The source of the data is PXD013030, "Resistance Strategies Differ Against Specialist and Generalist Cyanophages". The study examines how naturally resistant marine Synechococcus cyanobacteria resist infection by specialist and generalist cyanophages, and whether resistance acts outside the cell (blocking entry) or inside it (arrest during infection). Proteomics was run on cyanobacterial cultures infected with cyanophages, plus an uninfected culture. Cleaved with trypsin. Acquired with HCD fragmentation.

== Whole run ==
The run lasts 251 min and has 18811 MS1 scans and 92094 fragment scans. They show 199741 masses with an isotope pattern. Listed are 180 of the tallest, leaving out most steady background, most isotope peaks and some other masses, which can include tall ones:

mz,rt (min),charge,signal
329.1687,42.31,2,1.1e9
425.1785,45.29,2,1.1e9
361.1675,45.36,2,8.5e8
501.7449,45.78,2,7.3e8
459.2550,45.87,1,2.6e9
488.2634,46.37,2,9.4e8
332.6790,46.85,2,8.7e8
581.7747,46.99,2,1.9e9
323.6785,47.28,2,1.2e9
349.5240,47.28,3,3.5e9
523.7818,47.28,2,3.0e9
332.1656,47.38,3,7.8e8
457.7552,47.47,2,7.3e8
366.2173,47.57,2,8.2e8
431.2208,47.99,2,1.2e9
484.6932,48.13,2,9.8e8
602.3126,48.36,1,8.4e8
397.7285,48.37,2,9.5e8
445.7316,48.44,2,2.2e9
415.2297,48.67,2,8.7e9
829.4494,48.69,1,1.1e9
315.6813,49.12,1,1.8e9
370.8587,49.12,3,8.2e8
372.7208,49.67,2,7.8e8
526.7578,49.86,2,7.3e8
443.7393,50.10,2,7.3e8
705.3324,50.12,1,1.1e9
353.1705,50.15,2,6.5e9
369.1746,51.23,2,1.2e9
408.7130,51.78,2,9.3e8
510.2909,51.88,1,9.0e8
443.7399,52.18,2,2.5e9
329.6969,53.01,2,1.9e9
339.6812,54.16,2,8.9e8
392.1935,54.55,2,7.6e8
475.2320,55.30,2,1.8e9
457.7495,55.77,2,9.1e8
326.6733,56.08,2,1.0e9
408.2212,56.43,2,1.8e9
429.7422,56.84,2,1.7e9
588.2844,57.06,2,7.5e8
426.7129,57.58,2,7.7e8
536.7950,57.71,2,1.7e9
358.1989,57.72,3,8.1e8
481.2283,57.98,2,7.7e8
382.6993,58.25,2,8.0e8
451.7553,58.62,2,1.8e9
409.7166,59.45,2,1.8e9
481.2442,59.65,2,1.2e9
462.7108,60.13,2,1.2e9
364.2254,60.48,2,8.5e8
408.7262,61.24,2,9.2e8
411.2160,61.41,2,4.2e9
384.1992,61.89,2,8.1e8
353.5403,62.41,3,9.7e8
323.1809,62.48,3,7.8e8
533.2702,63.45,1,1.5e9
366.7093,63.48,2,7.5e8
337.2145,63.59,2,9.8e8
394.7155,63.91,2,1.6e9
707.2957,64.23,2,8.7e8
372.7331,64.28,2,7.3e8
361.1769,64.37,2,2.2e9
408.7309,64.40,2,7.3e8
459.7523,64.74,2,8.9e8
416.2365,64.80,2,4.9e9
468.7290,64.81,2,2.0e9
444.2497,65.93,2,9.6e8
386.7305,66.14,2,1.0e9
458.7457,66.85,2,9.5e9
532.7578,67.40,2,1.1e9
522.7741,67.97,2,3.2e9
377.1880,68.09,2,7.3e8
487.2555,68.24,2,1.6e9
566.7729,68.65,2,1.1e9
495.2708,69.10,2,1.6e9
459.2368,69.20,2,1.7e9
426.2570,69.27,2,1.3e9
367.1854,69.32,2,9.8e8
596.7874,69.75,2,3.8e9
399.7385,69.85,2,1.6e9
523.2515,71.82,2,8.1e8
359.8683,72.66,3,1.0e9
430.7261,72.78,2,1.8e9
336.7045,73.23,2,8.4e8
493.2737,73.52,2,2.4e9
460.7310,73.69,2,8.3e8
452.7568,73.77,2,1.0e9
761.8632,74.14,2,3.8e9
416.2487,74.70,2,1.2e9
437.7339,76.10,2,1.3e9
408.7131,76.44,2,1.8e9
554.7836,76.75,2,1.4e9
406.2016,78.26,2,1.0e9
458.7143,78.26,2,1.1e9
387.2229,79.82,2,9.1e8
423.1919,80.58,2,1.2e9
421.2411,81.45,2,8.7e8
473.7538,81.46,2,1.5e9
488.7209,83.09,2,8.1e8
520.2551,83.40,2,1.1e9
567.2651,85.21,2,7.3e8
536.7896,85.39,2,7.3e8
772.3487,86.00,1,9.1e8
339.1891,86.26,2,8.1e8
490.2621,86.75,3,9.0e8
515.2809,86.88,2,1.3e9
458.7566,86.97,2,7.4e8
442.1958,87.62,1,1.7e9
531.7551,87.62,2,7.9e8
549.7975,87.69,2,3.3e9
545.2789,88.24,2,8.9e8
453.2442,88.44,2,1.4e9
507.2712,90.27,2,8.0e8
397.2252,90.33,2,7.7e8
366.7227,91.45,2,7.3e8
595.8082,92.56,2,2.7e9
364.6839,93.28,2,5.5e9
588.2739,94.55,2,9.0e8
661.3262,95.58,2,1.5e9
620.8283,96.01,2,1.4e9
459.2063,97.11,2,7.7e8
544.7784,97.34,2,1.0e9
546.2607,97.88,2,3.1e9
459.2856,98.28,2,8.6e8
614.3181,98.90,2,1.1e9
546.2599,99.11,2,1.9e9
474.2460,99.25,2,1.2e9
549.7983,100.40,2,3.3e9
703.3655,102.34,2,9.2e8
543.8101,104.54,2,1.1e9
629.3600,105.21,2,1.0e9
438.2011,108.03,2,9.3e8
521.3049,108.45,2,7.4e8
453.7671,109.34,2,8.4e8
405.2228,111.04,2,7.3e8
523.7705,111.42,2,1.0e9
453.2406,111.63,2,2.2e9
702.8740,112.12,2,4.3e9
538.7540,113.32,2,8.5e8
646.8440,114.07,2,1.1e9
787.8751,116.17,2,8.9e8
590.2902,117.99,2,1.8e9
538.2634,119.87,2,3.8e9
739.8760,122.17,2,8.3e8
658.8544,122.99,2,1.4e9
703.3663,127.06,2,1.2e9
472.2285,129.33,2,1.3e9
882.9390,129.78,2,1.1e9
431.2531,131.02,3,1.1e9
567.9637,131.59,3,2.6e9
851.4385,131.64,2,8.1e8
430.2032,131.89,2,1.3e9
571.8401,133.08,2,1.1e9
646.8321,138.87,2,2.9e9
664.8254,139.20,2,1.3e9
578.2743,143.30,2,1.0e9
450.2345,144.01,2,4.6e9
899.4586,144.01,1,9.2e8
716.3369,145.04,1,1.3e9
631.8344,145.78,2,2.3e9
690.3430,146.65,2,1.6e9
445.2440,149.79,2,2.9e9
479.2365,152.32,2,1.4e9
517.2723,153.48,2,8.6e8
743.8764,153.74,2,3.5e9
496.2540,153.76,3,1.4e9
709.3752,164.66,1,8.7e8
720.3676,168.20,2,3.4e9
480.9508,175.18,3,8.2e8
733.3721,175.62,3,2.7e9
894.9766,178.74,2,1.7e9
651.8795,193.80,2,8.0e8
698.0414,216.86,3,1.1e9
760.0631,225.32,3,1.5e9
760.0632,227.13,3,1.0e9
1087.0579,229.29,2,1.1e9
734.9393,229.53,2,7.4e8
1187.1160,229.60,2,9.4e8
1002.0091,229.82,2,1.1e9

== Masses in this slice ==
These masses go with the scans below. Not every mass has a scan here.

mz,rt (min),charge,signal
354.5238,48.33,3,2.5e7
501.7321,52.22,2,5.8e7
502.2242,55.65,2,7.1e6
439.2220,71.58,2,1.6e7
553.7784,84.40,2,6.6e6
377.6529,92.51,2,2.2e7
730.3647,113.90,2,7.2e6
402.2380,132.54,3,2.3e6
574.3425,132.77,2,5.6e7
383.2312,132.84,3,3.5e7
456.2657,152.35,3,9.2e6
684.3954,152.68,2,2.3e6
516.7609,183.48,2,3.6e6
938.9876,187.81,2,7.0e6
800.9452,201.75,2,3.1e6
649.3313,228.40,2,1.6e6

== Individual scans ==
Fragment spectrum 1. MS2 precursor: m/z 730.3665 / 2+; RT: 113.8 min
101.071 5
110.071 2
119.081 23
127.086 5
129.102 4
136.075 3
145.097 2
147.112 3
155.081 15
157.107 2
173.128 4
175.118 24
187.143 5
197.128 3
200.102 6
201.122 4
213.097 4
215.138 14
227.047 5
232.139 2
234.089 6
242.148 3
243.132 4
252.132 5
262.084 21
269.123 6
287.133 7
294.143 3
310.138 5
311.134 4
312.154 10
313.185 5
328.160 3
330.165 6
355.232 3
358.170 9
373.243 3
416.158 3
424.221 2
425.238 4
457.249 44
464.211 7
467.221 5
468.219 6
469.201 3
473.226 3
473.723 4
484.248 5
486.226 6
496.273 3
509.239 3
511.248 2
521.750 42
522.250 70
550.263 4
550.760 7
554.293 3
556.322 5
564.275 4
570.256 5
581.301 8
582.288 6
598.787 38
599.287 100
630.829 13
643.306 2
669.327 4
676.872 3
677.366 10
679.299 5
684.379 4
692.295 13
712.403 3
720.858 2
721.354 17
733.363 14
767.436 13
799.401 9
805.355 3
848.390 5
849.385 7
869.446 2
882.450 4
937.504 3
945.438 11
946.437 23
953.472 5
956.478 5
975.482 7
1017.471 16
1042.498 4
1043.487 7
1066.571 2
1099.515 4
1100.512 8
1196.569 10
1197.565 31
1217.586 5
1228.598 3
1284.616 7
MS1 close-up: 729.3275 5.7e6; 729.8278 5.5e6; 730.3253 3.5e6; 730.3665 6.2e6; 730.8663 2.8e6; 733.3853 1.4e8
Labelled peaks:
m/z 175.118: y1 +R
m/z 457.249: y4 +PAN
m/z 556.322: y5 +V
m/z 684.379: y6 +Q
m/z 799.401: y7 +D
m/z 946.437: y8 +M(ox)
m/z 473.723: y8^2
m/z 1017.471: y9 +A
m/z 509.239: y9^2
m/z 1217.586: y11 +SI
m/z 243.132: b2 +EI
m/z 330.165: b3 +S
m/z 157.107: y1-H2O
m/z 953.472: y9-CH4SO
m/z 312.154: b3-H2O
m/z 425.238: b4-H2O
m/z 496.273: b5-H2O
m/z 643.306: b6-H2O
m/z 215.138: a2
m/z 721.354: precursor-H2O^2
m/z 101.071: Imm-Q
Putative IDs:
#1 EISIAM(ox)DQVPANR, highly likely, 90%

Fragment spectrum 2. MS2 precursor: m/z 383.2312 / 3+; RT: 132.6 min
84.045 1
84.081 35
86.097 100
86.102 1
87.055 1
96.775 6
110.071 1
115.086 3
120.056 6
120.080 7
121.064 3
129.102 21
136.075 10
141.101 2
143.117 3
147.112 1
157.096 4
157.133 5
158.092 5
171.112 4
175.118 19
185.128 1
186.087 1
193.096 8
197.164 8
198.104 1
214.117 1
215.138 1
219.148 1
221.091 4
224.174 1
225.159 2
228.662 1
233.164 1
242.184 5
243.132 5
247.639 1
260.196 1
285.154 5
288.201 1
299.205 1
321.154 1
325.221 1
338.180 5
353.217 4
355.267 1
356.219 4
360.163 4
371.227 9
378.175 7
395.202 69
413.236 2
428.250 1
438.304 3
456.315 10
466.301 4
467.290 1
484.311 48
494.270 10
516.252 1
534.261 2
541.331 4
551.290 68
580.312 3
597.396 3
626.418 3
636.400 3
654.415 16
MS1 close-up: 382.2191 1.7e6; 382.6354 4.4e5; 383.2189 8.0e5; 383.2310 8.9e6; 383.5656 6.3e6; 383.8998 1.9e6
Labelled peaks:
m/z 175.118: y1 +R
m/z 338.180: y2 +Y
m/z 395.202: y3 +G
m/z 198.104: y3^2
m/z 494.270: y4 +V
m/z 247.639: y4^2
m/z 551.290: y5 +G
m/z 242.184: b2 +KL
m/z 371.227: b3 +E
m/z 484.311: b4 +I
m/z 597.396: b5 +I
m/z 654.415: b6 +G
m/z 158.092: y1-NH3
m/z 321.154: y2-NH3
m/z 378.175: y3-NH3
m/z 534.261: y5-NH3
m/z 224.174: b2-H2O
m/z 225.159: b2-NH3
m/z 353.217: b3-H2O
m/z 466.301: b4-H2O
m/z 636.400: b6-H2O
m/z 456.315: a4
m/z 626.418: a6
m/z 129.102: int. GV-CO
m/z 143.117: int. IG-CO
m/z 157.096: int. GV
m/z 171.112: int. IG
m/z 193.096: int. GY-CO
m/z 214.117: int. GVG
m/z 215.138: int. LE-CO
m/z 221.091: int. GY
m/z 243.132: int. LE
m/z 413.236: int. EIIG
m/z 84.045: Imm-E-H2O
m/z 84.081: Imm-K-NH3
m/z 86.097: Imm-L/I
m/z 136.075: Imm-Y
Putative IDs:
#1 KLEIIGVGYR, almost certain, 99%

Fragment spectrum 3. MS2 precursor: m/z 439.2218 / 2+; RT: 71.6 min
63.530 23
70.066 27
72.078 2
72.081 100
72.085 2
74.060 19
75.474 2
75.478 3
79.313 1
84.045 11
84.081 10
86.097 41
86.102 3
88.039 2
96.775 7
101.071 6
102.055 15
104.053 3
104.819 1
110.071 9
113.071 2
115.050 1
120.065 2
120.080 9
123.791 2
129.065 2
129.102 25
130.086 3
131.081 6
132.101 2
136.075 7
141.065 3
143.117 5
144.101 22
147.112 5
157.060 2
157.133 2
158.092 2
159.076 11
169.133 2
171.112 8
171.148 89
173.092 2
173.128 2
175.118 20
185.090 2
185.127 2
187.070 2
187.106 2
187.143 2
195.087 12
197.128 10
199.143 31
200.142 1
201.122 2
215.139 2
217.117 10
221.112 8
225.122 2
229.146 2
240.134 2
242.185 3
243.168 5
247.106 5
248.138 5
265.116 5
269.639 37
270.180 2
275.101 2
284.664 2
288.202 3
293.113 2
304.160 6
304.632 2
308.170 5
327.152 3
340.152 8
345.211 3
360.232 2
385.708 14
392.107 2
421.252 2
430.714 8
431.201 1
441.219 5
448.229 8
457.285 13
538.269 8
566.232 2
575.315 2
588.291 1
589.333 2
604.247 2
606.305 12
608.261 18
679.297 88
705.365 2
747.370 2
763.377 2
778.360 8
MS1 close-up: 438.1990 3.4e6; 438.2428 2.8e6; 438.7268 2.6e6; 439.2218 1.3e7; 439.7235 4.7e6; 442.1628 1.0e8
Labelled peaks:
m/z 175.118: y1 +R
m/z 288.202: y2 +L
m/z 448.229: y3 +C(cam)
m/z 608.261: y4 +C(cam)
m/z 304.632: y4^2
m/z 679.297: y5 +A
m/z 340.152: y5^2
m/z 778.360: y6 +V
m/z 199.143: b2 +VV
m/z 270.180: b3 +A
m/z 158.092: y1-NH3
m/z 431.201: y3-NH3
m/z 171.148: a2
m/z 242.185: a3
m/z 143.117: int. VA-CO
m/z 171.112: int. VA
m/z 72.081: Imm-V
m/z 86.097: Imm-L/I
Putative IDs:
#1 VVAC(cam)C(cam)LR, almost certain, 99%

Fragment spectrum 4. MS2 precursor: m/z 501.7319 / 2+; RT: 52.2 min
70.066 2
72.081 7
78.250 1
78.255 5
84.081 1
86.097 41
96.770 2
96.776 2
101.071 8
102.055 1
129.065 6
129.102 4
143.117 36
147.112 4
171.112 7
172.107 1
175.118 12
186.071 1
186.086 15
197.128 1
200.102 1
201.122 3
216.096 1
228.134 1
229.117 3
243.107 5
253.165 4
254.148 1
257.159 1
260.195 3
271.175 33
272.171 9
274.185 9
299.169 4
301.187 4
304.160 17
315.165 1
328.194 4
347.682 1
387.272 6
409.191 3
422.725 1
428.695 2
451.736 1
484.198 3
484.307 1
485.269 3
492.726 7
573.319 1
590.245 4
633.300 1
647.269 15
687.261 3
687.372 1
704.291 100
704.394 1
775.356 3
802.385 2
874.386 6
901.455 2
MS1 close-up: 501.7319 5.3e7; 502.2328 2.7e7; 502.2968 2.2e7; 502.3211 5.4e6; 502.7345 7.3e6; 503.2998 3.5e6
Labelled peaks:
m/z 175.118: y1 +R
m/z 304.160: y2 +E
m/z 590.245: y5 +GND
m/z 647.269: y6 +G
m/z 704.291: y7 +G
m/z 409.191: y8^2 +L
m/z 874.386: y9 +G
m/z 129.065: b2 +GA
m/z 186.086: b3 +G
m/z 299.169: b4 +L
m/z 687.261: y7-NH3
m/z 428.695: y9-H2O^2
m/z 101.071: a2
m/z 271.175: a4
m/z 492.726: precursor-H2O^2
m/z 143.117: int. GL-CO
m/z 171.112: int. GL
m/z 228.134: int. GLG
m/z 86.097: Imm-L/I
m/z 102.055: Imm-E
Putative IDs:
#1 GAGLGGGNDER, more likely than not, 75%
#2 GAGIGGGNDER, less likely, 20%
Mass alone cannot separate the I and L versions.

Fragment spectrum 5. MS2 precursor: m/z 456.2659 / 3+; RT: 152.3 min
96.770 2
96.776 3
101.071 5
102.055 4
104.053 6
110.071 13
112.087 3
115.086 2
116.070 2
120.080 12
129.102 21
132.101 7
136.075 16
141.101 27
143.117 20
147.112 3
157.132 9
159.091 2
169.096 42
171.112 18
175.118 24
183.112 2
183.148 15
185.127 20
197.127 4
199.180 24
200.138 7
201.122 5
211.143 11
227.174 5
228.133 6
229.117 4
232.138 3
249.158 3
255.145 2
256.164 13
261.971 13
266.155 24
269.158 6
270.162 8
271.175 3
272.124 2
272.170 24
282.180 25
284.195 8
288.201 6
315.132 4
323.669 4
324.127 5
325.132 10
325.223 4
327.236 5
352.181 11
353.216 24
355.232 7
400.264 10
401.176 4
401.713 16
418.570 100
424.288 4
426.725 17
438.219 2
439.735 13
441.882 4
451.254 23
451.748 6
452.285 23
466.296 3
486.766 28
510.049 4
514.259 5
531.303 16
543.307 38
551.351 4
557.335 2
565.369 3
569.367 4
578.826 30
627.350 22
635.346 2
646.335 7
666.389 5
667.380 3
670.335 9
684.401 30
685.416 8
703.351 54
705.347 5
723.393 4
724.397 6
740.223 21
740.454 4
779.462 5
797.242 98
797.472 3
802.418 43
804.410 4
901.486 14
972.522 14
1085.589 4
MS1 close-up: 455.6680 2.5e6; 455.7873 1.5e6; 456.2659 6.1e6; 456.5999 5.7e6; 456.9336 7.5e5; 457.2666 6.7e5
Labelled peaks:
m/z 175.118: y1 +R
m/z 272.170: y2 +P
m/z 400.264: y3 +K
m/z 531.303: y4 +M
m/z 266.155: y4^2
m/z 646.335: y5 +D
m/z 323.669: y5^2
m/z 703.351: y6 +G
m/z 352.181: y6^2
m/z 802.418: y7 +V
m/z 401.713: y7^2
m/z 901.486: y8 +V
m/z 972.522: y9 +A
m/z 486.766: y9^2
m/z 543.307: y10^2 +L
m/z 578.826: y11^2 +A
m/z 627.350: y12^2 +P
m/z 418.570: y12^3
m/z 211.143: b2 +IP
m/z 282.180: b3 +A
m/z 466.296: b5 +LA
m/z 565.369: b6 +V
m/z 255.145: y2-NH3
m/z 183.148: a2
m/z 256.164: int. ALA
m/z 272.124: int. VGD
m/z 284.195: int. LAV
m/z 353.216: int. PALA
m/z 355.232: int. ALAV
m/z 452.285: int. PALAV
m/z 551.351: int. PALAVV
m/z 104.053: Imm-M
m/z 112.087: Imm-R-NH3
Putative IDs:
#1 IPALAVVGDMKPR, almost certain, 99%

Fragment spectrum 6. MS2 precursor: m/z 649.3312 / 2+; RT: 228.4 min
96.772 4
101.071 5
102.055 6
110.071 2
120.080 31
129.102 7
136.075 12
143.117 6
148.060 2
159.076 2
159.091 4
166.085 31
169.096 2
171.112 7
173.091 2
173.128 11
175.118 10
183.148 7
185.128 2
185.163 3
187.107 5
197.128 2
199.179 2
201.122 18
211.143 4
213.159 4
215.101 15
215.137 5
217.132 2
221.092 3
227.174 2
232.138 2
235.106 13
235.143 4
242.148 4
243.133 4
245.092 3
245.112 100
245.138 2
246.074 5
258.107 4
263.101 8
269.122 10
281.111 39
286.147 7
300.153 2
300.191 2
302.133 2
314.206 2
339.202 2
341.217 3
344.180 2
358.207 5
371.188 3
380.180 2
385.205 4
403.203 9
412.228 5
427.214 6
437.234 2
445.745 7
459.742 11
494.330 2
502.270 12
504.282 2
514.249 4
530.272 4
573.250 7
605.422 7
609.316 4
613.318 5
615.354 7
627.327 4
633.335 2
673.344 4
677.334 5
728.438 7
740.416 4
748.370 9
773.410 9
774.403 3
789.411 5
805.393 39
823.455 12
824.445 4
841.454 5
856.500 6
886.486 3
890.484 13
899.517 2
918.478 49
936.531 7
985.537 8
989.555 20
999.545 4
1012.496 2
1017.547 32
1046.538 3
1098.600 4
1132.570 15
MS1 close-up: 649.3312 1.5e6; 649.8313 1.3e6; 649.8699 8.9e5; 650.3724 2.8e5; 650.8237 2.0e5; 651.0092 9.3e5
Labelled peaks:
m/z 166.085: y1 +F
m/z 281.111: y2 +D
m/z 380.180: y3 +V
m/z 1012.496: y9
m/z 286.147: b2 +ER
m/z 530.272: b4 +PF
m/z 677.334: b5 +F
m/z 748.370: b6 +A
m/z 805.393: b7 +G
m/z 403.203: b7^2
m/z 918.478: b8 +L
m/z 459.742: b8^2
m/z 1017.547: b9 +V
m/z 1132.570: b10 +D
m/z 263.101: y2-H2O
m/z 269.122: b2-NH3
m/z 999.545: b9-H2O
m/z 102.055: a1
m/z 502.270: a4
m/z 890.484: a8
m/z 989.555: a9
m/z 242.148: int. AGL
m/z 341.217: int. AGLV
m/z 385.205: int. GLVD
m/z 633.335: int. PFFAGL
m/z 120.080: Imm-F
Putative IDs:
#1 ERPFFAGLVDF, almost certain, 99%

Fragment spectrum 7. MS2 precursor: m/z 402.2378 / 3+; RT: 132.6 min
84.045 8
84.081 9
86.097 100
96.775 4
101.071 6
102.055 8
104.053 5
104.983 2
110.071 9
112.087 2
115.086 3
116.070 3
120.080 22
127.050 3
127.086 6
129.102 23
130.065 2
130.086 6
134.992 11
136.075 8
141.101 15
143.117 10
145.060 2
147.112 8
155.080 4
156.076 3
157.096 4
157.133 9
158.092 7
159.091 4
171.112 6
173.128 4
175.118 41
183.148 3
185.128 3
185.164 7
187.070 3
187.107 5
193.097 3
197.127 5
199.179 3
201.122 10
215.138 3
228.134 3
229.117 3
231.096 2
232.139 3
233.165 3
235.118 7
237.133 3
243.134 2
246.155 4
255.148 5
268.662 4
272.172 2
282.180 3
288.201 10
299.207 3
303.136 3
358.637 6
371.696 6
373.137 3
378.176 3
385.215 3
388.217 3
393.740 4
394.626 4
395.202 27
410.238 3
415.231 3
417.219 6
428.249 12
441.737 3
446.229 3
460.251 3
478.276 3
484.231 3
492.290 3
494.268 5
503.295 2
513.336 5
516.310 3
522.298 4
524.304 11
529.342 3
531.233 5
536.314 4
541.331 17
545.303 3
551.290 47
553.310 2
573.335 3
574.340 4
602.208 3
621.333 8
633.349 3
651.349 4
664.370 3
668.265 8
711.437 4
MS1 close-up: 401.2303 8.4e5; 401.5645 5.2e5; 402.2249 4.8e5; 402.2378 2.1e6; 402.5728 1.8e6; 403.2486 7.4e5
Labelled peaks: none made
Putative IDs: no confident match

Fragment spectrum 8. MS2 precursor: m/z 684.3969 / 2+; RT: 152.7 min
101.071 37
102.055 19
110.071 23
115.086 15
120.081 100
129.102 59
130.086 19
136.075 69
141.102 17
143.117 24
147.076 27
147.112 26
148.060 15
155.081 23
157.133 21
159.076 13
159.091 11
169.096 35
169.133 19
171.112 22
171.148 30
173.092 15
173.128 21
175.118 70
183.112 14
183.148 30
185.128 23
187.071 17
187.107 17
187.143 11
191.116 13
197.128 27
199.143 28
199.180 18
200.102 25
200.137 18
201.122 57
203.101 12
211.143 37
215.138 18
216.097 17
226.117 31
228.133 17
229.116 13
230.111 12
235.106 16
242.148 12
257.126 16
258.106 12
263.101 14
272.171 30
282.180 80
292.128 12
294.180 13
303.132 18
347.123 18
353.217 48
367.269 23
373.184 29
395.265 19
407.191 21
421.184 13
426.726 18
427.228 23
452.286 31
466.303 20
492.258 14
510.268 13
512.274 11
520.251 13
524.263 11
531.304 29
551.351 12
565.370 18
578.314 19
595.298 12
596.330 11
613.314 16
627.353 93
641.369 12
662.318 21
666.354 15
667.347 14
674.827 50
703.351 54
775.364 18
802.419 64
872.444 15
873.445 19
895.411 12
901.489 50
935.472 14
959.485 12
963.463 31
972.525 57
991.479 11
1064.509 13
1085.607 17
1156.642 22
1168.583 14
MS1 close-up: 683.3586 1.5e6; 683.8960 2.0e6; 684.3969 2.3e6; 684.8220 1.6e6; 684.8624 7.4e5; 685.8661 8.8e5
Labelled peaks:
m/z 175.118: y1 +R
m/z 272.171: y2 +P
m/z 531.304: y4 +MK
m/z 703.351: y6 +GD
m/z 802.419: y7 +V
m/z 901.489: y8 +V
m/z 972.525: y9 +A
m/z 1085.607: y10 +L
m/z 1156.642: y11 +A
m/z 627.353: y12^2 +P
m/z 211.143: b2 +IP
m/z 282.180: b3 +A
m/z 395.265: b4 +L
m/z 466.303: b5 +A
m/z 565.370: b6 +V
m/z 183.148: a2
m/z 367.269: a4
m/z 353.217: int. PALA
m/z 452.286: int. PALAV
m/z 551.351: int. PALAVV
Putative IDs:
#1 IPALAVVGDMKPR via the M+1 peak, almost certain, 99%

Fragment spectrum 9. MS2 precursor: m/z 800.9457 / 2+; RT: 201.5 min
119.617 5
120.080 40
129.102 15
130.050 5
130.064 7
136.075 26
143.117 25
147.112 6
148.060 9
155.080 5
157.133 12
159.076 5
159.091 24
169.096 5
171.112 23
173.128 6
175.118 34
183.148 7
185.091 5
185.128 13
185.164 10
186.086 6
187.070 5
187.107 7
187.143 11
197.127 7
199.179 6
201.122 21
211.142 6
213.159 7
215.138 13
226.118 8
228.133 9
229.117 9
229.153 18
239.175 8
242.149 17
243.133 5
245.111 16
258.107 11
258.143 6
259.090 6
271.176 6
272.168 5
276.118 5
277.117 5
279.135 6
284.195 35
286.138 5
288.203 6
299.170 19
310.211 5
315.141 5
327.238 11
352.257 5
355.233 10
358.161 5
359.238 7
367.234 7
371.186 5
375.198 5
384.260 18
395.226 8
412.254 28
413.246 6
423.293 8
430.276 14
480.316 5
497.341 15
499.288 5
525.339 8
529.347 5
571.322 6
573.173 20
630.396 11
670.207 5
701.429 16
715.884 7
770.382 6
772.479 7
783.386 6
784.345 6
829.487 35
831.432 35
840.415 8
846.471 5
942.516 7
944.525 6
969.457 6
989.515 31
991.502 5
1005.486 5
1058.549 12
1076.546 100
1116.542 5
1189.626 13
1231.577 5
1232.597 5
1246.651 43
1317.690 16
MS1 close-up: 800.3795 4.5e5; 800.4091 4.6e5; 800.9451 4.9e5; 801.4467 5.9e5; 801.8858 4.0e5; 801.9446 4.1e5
Labelled peaks:
m/z 175.118: y1 +R
m/z 288.203: y2 +L
m/z 359.238: y3 +A
m/z 430.276: y4 +A
m/z 529.347: y5 +V
m/z 630.396: y6 +T
m/z 701.429: y7 +A
m/z 829.487: y9 +GA
m/z 989.515: y10 +C(cam)
m/z 1076.546: y11 +S
m/z 1189.626: y12 +I
m/z 1246.651: y13 +G
m/z 1317.690: y14 +A
m/z 715.884: y15^2 +L
m/z 171.112: b2 +GI
m/z 284.195: b3 +L
m/z 355.233: b4 +A
m/z 412.254: b5 +G
m/z 525.339: b6 +I
m/z 271.176: y2-NH3
m/z 413.246: y4-NH3
m/z 1058.549: y11-H2O
m/z 143.117: a2
m/z 327.238: a4
m/z 384.260: a5
m/z 497.341: a6
m/z 157.133: int. LA-CO
m/z 173.128: int. IS-CO
m/z 185.128: int. LA
m/z 201.122: int. IS
m/z 242.149: int. LAG
m/z 258.143: int. GIS
Putative IDs:
#1 GILAGISC(cam)GAATVAALR, almost certain, 99%

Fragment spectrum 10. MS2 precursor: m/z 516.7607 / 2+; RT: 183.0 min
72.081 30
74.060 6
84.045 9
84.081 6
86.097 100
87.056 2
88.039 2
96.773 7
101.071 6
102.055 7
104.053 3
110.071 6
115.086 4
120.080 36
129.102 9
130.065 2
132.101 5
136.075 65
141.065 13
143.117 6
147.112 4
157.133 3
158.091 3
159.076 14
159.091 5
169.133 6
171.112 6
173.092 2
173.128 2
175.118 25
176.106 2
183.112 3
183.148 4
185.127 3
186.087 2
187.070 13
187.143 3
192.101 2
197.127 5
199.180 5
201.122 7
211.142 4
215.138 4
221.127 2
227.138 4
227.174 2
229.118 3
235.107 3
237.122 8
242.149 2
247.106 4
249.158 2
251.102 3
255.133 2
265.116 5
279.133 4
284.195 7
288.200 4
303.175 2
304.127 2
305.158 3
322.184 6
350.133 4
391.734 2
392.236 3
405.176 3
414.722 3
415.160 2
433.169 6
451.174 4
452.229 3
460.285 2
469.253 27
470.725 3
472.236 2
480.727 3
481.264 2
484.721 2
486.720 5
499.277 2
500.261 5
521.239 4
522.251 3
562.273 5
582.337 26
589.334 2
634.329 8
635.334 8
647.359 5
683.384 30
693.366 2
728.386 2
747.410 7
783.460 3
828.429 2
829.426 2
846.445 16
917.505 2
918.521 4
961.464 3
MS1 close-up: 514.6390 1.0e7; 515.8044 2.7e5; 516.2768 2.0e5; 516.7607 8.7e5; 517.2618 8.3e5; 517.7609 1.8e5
Labelled peaks:
m/z 175.118: y1 +R
m/z 322.184: y2 +F
m/z 469.253: y3 +F
m/z 582.337: y4 +I
m/z 683.384: y5 +T
m/z 846.445: y6 +Y
m/z 961.464: y7 +D
m/z 187.070: b2 +AD
m/z 350.133: b3 +Y
m/z 158.091: y1-NH3
m/z 305.158: y2-NH3
m/z 452.229: y3-NH3
m/z 828.429: y6-H2O
m/z 829.426: y6-NH3
m/z 414.722: y6-H2O^2
m/z 472.236: y7-H2O^2
m/z 433.169: b4-H2O
m/z 159.076: a2
m/z 187.143: int. TI-CO
m/z 197.127: int. TI-H2O
m/z 215.138: int. TI
m/z 237.122: int. YT-CO
m/z 247.106: int. YT-H2O
m/z 265.116: int. YT
m/z 74.060: Imm-T
m/z 86.097: Imm-L/I
m/z 88.039: Imm-D
m/z 120.080: Imm-F
m/z 136.075: Imm-Y
Putative IDs:
#1 ADYTIFFR, almost certain, 99%

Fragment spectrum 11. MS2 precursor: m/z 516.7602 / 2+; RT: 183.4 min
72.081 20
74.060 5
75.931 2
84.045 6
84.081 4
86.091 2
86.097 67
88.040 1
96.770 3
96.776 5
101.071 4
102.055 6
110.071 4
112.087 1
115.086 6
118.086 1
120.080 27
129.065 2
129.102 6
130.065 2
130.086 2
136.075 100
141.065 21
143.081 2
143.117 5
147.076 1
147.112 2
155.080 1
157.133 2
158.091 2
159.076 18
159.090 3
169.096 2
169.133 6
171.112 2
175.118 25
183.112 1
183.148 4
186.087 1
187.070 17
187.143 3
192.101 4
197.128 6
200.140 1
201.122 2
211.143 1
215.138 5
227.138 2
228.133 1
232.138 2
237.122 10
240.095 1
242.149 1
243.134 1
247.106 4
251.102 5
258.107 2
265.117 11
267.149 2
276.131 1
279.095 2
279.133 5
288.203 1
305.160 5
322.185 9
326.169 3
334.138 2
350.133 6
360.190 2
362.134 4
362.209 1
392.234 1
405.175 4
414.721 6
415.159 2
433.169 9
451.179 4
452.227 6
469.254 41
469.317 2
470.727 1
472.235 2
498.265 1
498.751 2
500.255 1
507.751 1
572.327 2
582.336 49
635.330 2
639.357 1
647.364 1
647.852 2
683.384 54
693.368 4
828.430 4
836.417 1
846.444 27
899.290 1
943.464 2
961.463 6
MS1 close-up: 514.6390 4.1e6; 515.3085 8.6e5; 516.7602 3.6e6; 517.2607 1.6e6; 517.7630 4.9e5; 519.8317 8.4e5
Same precursor as scan 10 and at about the same time. Recurring here: scan 10's b3, y1, y2, y3, y4, y5, y6 and y7.
Labelled peaks:
m/z 175.118: y1 +R
m/z 322.185: y2 +F
m/z 469.254: y3 +F
m/z 582.336: y4 +I
m/z 683.384: y5 +T
m/z 846.444: y6 +Y
m/z 961.463: y7 +D
m/z 187.070: b2 +AD
m/z 350.133: b3 +Y
m/z 451.179: b4 +T
m/z 158.091: y1-NH3
m/z 305.160: y2-NH3
m/z 452.227: y3-NH3
m/z 828.430: y6-H2O
m/z 414.721: y6-H2O^2
m/z 943.464: y7-H2O
m/z 472.235: y7-H2O^2
m/z 433.169: b4-H2O
m/z 159.076: a2
m/z 507.751: precursor-H2O^2
m/z 187.143: int. TI-CO
m/z 197.128: int. TI-H2O
m/z 215.138: int. TI
m/z 237.122: int. YT-CO
m/z 247.106: int. YT-H2O
m/z 251.102: int. DY-CO
m/z 265.117: int. YT
m/z 279.095: int. DY
m/z 74.060: Imm-T
m/z 86.097: Imm-L/I
m/z 88.040: Imm-D
m/z 112.087: Imm-R-NH3
m/z 120.080: Imm-F
m/z 136.075: Imm-Y
Putative IDs:
#1 ADYTIFFR, almost certain, 99%

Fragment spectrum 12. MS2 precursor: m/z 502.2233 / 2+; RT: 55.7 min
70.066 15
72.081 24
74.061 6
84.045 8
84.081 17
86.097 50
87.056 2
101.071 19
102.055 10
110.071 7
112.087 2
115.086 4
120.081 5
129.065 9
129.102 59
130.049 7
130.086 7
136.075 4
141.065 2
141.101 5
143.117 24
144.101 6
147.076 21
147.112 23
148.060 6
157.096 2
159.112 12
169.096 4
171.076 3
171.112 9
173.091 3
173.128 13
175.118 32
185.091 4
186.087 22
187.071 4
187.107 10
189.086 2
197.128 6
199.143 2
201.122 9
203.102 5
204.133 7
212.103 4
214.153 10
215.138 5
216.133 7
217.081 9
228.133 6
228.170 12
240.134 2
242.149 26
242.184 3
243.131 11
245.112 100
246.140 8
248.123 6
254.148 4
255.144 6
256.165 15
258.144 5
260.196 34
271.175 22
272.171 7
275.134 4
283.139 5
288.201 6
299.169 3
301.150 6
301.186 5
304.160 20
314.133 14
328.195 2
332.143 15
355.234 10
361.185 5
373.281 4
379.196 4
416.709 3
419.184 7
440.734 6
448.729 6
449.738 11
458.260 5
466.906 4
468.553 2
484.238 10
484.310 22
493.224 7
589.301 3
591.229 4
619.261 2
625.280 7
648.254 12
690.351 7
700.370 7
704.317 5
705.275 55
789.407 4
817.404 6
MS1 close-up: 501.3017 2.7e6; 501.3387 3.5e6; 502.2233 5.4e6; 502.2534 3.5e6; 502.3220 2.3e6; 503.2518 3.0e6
Labelled peaks:
m/z 175.118: y1 +R
m/z 304.160: y2 +E
m/z 419.184: y3 +D
m/z 591.229: y5 +GN(deam)
m/z 648.254: y6 +G
m/z 705.275: y7 +G
m/z 129.065: b2 +GA
m/z 186.087: b3 +G
m/z 299.169: b4 +L
m/z 101.071: a2
m/z 271.175: a4
m/z 228.133: int. GLG
m/z 242.149: int. AGL
m/z 84.045: Imm-E-H2O
m/z 86.097: Imm-L/I
m/z 102.055: Imm-E
m/z 112.087: Imm-R-NH3
Putative IDs:
#1 GAGLGGGN(deam)DER, more likely than not, 70%
#2 GAGIGGGN(deam)DER, less likely, 25%
Mass alone cannot separate the I and L versions.

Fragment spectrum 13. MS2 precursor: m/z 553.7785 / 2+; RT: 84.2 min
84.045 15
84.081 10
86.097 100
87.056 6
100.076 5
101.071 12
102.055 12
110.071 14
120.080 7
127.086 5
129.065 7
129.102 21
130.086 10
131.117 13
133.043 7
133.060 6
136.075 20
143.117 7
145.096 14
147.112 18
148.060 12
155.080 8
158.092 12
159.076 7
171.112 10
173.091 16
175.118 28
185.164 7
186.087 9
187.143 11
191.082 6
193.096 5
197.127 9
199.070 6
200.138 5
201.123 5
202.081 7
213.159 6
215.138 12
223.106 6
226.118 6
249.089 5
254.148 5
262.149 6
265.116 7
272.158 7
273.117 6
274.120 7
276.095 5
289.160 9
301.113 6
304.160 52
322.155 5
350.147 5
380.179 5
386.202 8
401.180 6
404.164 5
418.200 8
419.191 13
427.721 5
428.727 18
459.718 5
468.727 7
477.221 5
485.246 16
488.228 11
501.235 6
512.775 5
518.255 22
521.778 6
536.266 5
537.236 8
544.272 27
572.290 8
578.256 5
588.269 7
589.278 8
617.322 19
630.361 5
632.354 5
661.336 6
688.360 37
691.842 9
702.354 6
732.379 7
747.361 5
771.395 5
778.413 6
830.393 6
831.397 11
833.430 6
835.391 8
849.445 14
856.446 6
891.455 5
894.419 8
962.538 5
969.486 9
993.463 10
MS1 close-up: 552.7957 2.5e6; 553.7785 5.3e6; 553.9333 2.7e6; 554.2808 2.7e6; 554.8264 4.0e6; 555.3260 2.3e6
Labelled peaks:
m/z 175.118: y1 +R
m/z 304.160: y2 +E
m/z 518.255: y4 +VD
m/z 617.322: y5 +V
m/z 835.391: y7 +M(ox)A
m/z 418.200: y7^2
m/z 468.727: y8^2 +T
m/z 993.463: y9 +G
m/z 171.112: b2 +LG
m/z 272.158: b3 +T
m/z 419.191: b4 +M(ox)
m/z 688.360: b7 +AVV
m/z 158.092: y1-NH3
m/z 501.235: y4-NH3
m/z 771.395: y7-CH4SO
m/z 386.202: y7-CH4SO^2
m/z 459.718: y8-H2O^2
m/z 488.228: y9-H2O^2
m/z 254.148: b3-H2O
m/z 401.180: b4-H2O
m/z 143.117: a2
m/z 521.778: precursor-CH4SO^2
m/z 84.045: Imm-E-H2O
m/z 86.097: Imm-L/I
m/z 102.055: Imm-E
Putative IDs:
#1 LGTM(ox)AVVDER, almost certain, 99%

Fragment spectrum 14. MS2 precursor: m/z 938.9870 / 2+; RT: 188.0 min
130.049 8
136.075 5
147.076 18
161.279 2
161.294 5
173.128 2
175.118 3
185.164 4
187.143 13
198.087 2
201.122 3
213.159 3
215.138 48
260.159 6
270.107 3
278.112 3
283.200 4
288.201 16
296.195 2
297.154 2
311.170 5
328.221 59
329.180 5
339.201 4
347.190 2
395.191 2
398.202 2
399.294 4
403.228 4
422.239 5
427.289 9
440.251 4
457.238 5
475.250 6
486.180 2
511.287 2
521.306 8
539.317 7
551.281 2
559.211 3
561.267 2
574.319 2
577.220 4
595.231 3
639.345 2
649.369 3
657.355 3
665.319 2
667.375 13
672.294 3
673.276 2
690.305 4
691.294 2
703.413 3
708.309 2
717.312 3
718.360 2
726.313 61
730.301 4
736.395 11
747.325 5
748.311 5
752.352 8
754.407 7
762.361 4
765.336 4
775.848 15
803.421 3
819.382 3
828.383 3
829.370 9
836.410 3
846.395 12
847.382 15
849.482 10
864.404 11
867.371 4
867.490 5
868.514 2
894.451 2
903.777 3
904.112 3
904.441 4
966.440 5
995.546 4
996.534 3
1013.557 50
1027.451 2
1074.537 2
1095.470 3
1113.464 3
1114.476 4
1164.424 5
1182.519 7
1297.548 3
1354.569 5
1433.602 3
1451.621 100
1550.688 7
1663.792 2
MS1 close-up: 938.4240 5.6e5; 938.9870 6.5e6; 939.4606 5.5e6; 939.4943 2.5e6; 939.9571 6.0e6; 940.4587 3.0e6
Labelled peaks:
m/z 147.076: y1 +Q
m/z 260.159: y2 +I
m/z 347.190: y3 +S
m/z 475.250: y4 +Q
m/z 574.319: y5 +V
m/z 803.421: y8 +GAT
m/z 1013.557: y10 +PI
m/z 595.231: b5
m/z 708.309: b6 +L
m/z 765.336: b7 +G
m/z 864.404: b8 +V
m/z 1074.537: b10 +PI
m/z 130.049: y1-NH3
m/z 329.180: y3-H2O
m/z 457.238: y4-H2O
m/z 657.355: y6-H2O
m/z 995.546: y10-H2O
m/z 996.534: y10-NH3
m/z 577.220: b5-H2O
m/z 690.305: b6-H2O
m/z 691.294: b6-NH3
m/z 747.325: b7-H2O
m/z 748.311: b7-NH3
m/z 846.395: b8-H2O
m/z 847.382: b8-NH3
m/z 836.410: a8
m/z 339.201: int. PIGA
m/z 440.251: int. PIGAT
m/z 539.317: int. PIGATV
m/z 136.075: Imm-Y
Putative IDs:
#1 ETYNSLGVPIGATVQSIQ, almost certain, 99%

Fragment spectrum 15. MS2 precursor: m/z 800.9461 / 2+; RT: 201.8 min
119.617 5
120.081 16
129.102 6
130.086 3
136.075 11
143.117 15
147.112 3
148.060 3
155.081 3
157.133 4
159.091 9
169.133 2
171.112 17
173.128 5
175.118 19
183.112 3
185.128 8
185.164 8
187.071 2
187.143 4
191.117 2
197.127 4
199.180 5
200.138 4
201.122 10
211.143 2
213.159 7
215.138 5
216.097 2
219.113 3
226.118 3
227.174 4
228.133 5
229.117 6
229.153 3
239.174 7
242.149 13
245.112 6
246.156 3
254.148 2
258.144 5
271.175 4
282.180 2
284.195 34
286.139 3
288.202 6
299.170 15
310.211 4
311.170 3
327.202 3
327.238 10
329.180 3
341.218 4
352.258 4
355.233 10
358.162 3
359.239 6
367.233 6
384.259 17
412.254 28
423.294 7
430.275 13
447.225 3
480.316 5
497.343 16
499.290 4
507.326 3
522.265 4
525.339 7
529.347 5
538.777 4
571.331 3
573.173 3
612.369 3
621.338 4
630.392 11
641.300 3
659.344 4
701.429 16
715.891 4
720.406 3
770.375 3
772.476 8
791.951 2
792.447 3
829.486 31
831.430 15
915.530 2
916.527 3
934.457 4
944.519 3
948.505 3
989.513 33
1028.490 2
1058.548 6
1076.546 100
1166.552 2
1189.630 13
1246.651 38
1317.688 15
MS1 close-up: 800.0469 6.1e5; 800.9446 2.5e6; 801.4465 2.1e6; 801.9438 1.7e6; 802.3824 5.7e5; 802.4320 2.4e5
The same precursor as scan 9 and at about the same time. Recurring here: scan 9's y7, y9, y10, y11, y12, y13, y14 and y15^2.
Labelled peaks:
m/z 175.118: y1 +R
m/z 288.202: y2 +L
m/z 359.239: y3 +A
m/z 430.275: y4 +A
m/z 529.347: y5 +V
m/z 630.392: y6 +T
m/z 701.429: y7 +A
m/z 829.486: y9 +GA
m/z 989.513: y10 +C(cam)
m/z 1076.546: y11 +S
m/z 538.777: y11^2
m/z 1189.630: y12 +I
m/z 1246.651: y13 +G
m/z 1317.688: y14 +A
m/z 659.344: y14^2
m/z 715.891: y15^2 +L
m/z 171.112: b2 +GI
m/z 284.195: b3 +L
m/z 355.233: b4 +A
m/z 412.254: b5 +G
m/z 525.339: b6 +I
m/z 612.369: b7 +S
m/z 271.175: y2-NH3
m/z 507.326: b6-H2O
m/z 143.117: a2
m/z 327.238: a4
m/z 384.259: a5
m/z 497.343: a6
m/z 157.133: int. LA-CO
m/z 173.128: int. IS-CO
m/z 183.112: int. IS-H2O
m/z 185.128: int. LA
m/z 199.180: int. IL-CO
m/z 201.122: int. IS
m/z 227.174: int. IL
m/z 242.149: int. LAG
m/z 258.144: int. GIS
m/z 329.180: int. AGIS
Putative IDs:
#1 GILAGISC(cam)GAATVAALR, almost certain, 99%

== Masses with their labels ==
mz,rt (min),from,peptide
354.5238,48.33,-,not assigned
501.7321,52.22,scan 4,GAGLGGGNDER (I or L uncertain)
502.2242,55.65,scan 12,GAGLGGGN(deam)DER (I or L uncertain)
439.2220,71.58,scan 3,VVAC(cam)C(cam)LR
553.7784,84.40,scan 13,LGTM(ox)AVVDER
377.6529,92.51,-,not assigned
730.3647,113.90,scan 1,EISIAM(ox)DQVPANR
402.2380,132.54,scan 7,not assigned
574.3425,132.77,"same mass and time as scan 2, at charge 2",KLEIIGVGYR
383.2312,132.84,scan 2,KLEIIGVGYR
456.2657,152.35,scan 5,IPALAVVGDMKPR
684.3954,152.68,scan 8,IPALAVVGDMKPR via the M+1 peak
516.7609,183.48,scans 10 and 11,ADYTIFFR
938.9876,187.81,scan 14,ETYNSLGVPIGATVQSIQ
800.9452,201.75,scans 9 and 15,GILAGISC(cam)GAATVAALR
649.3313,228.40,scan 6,ERPFFAGLVDF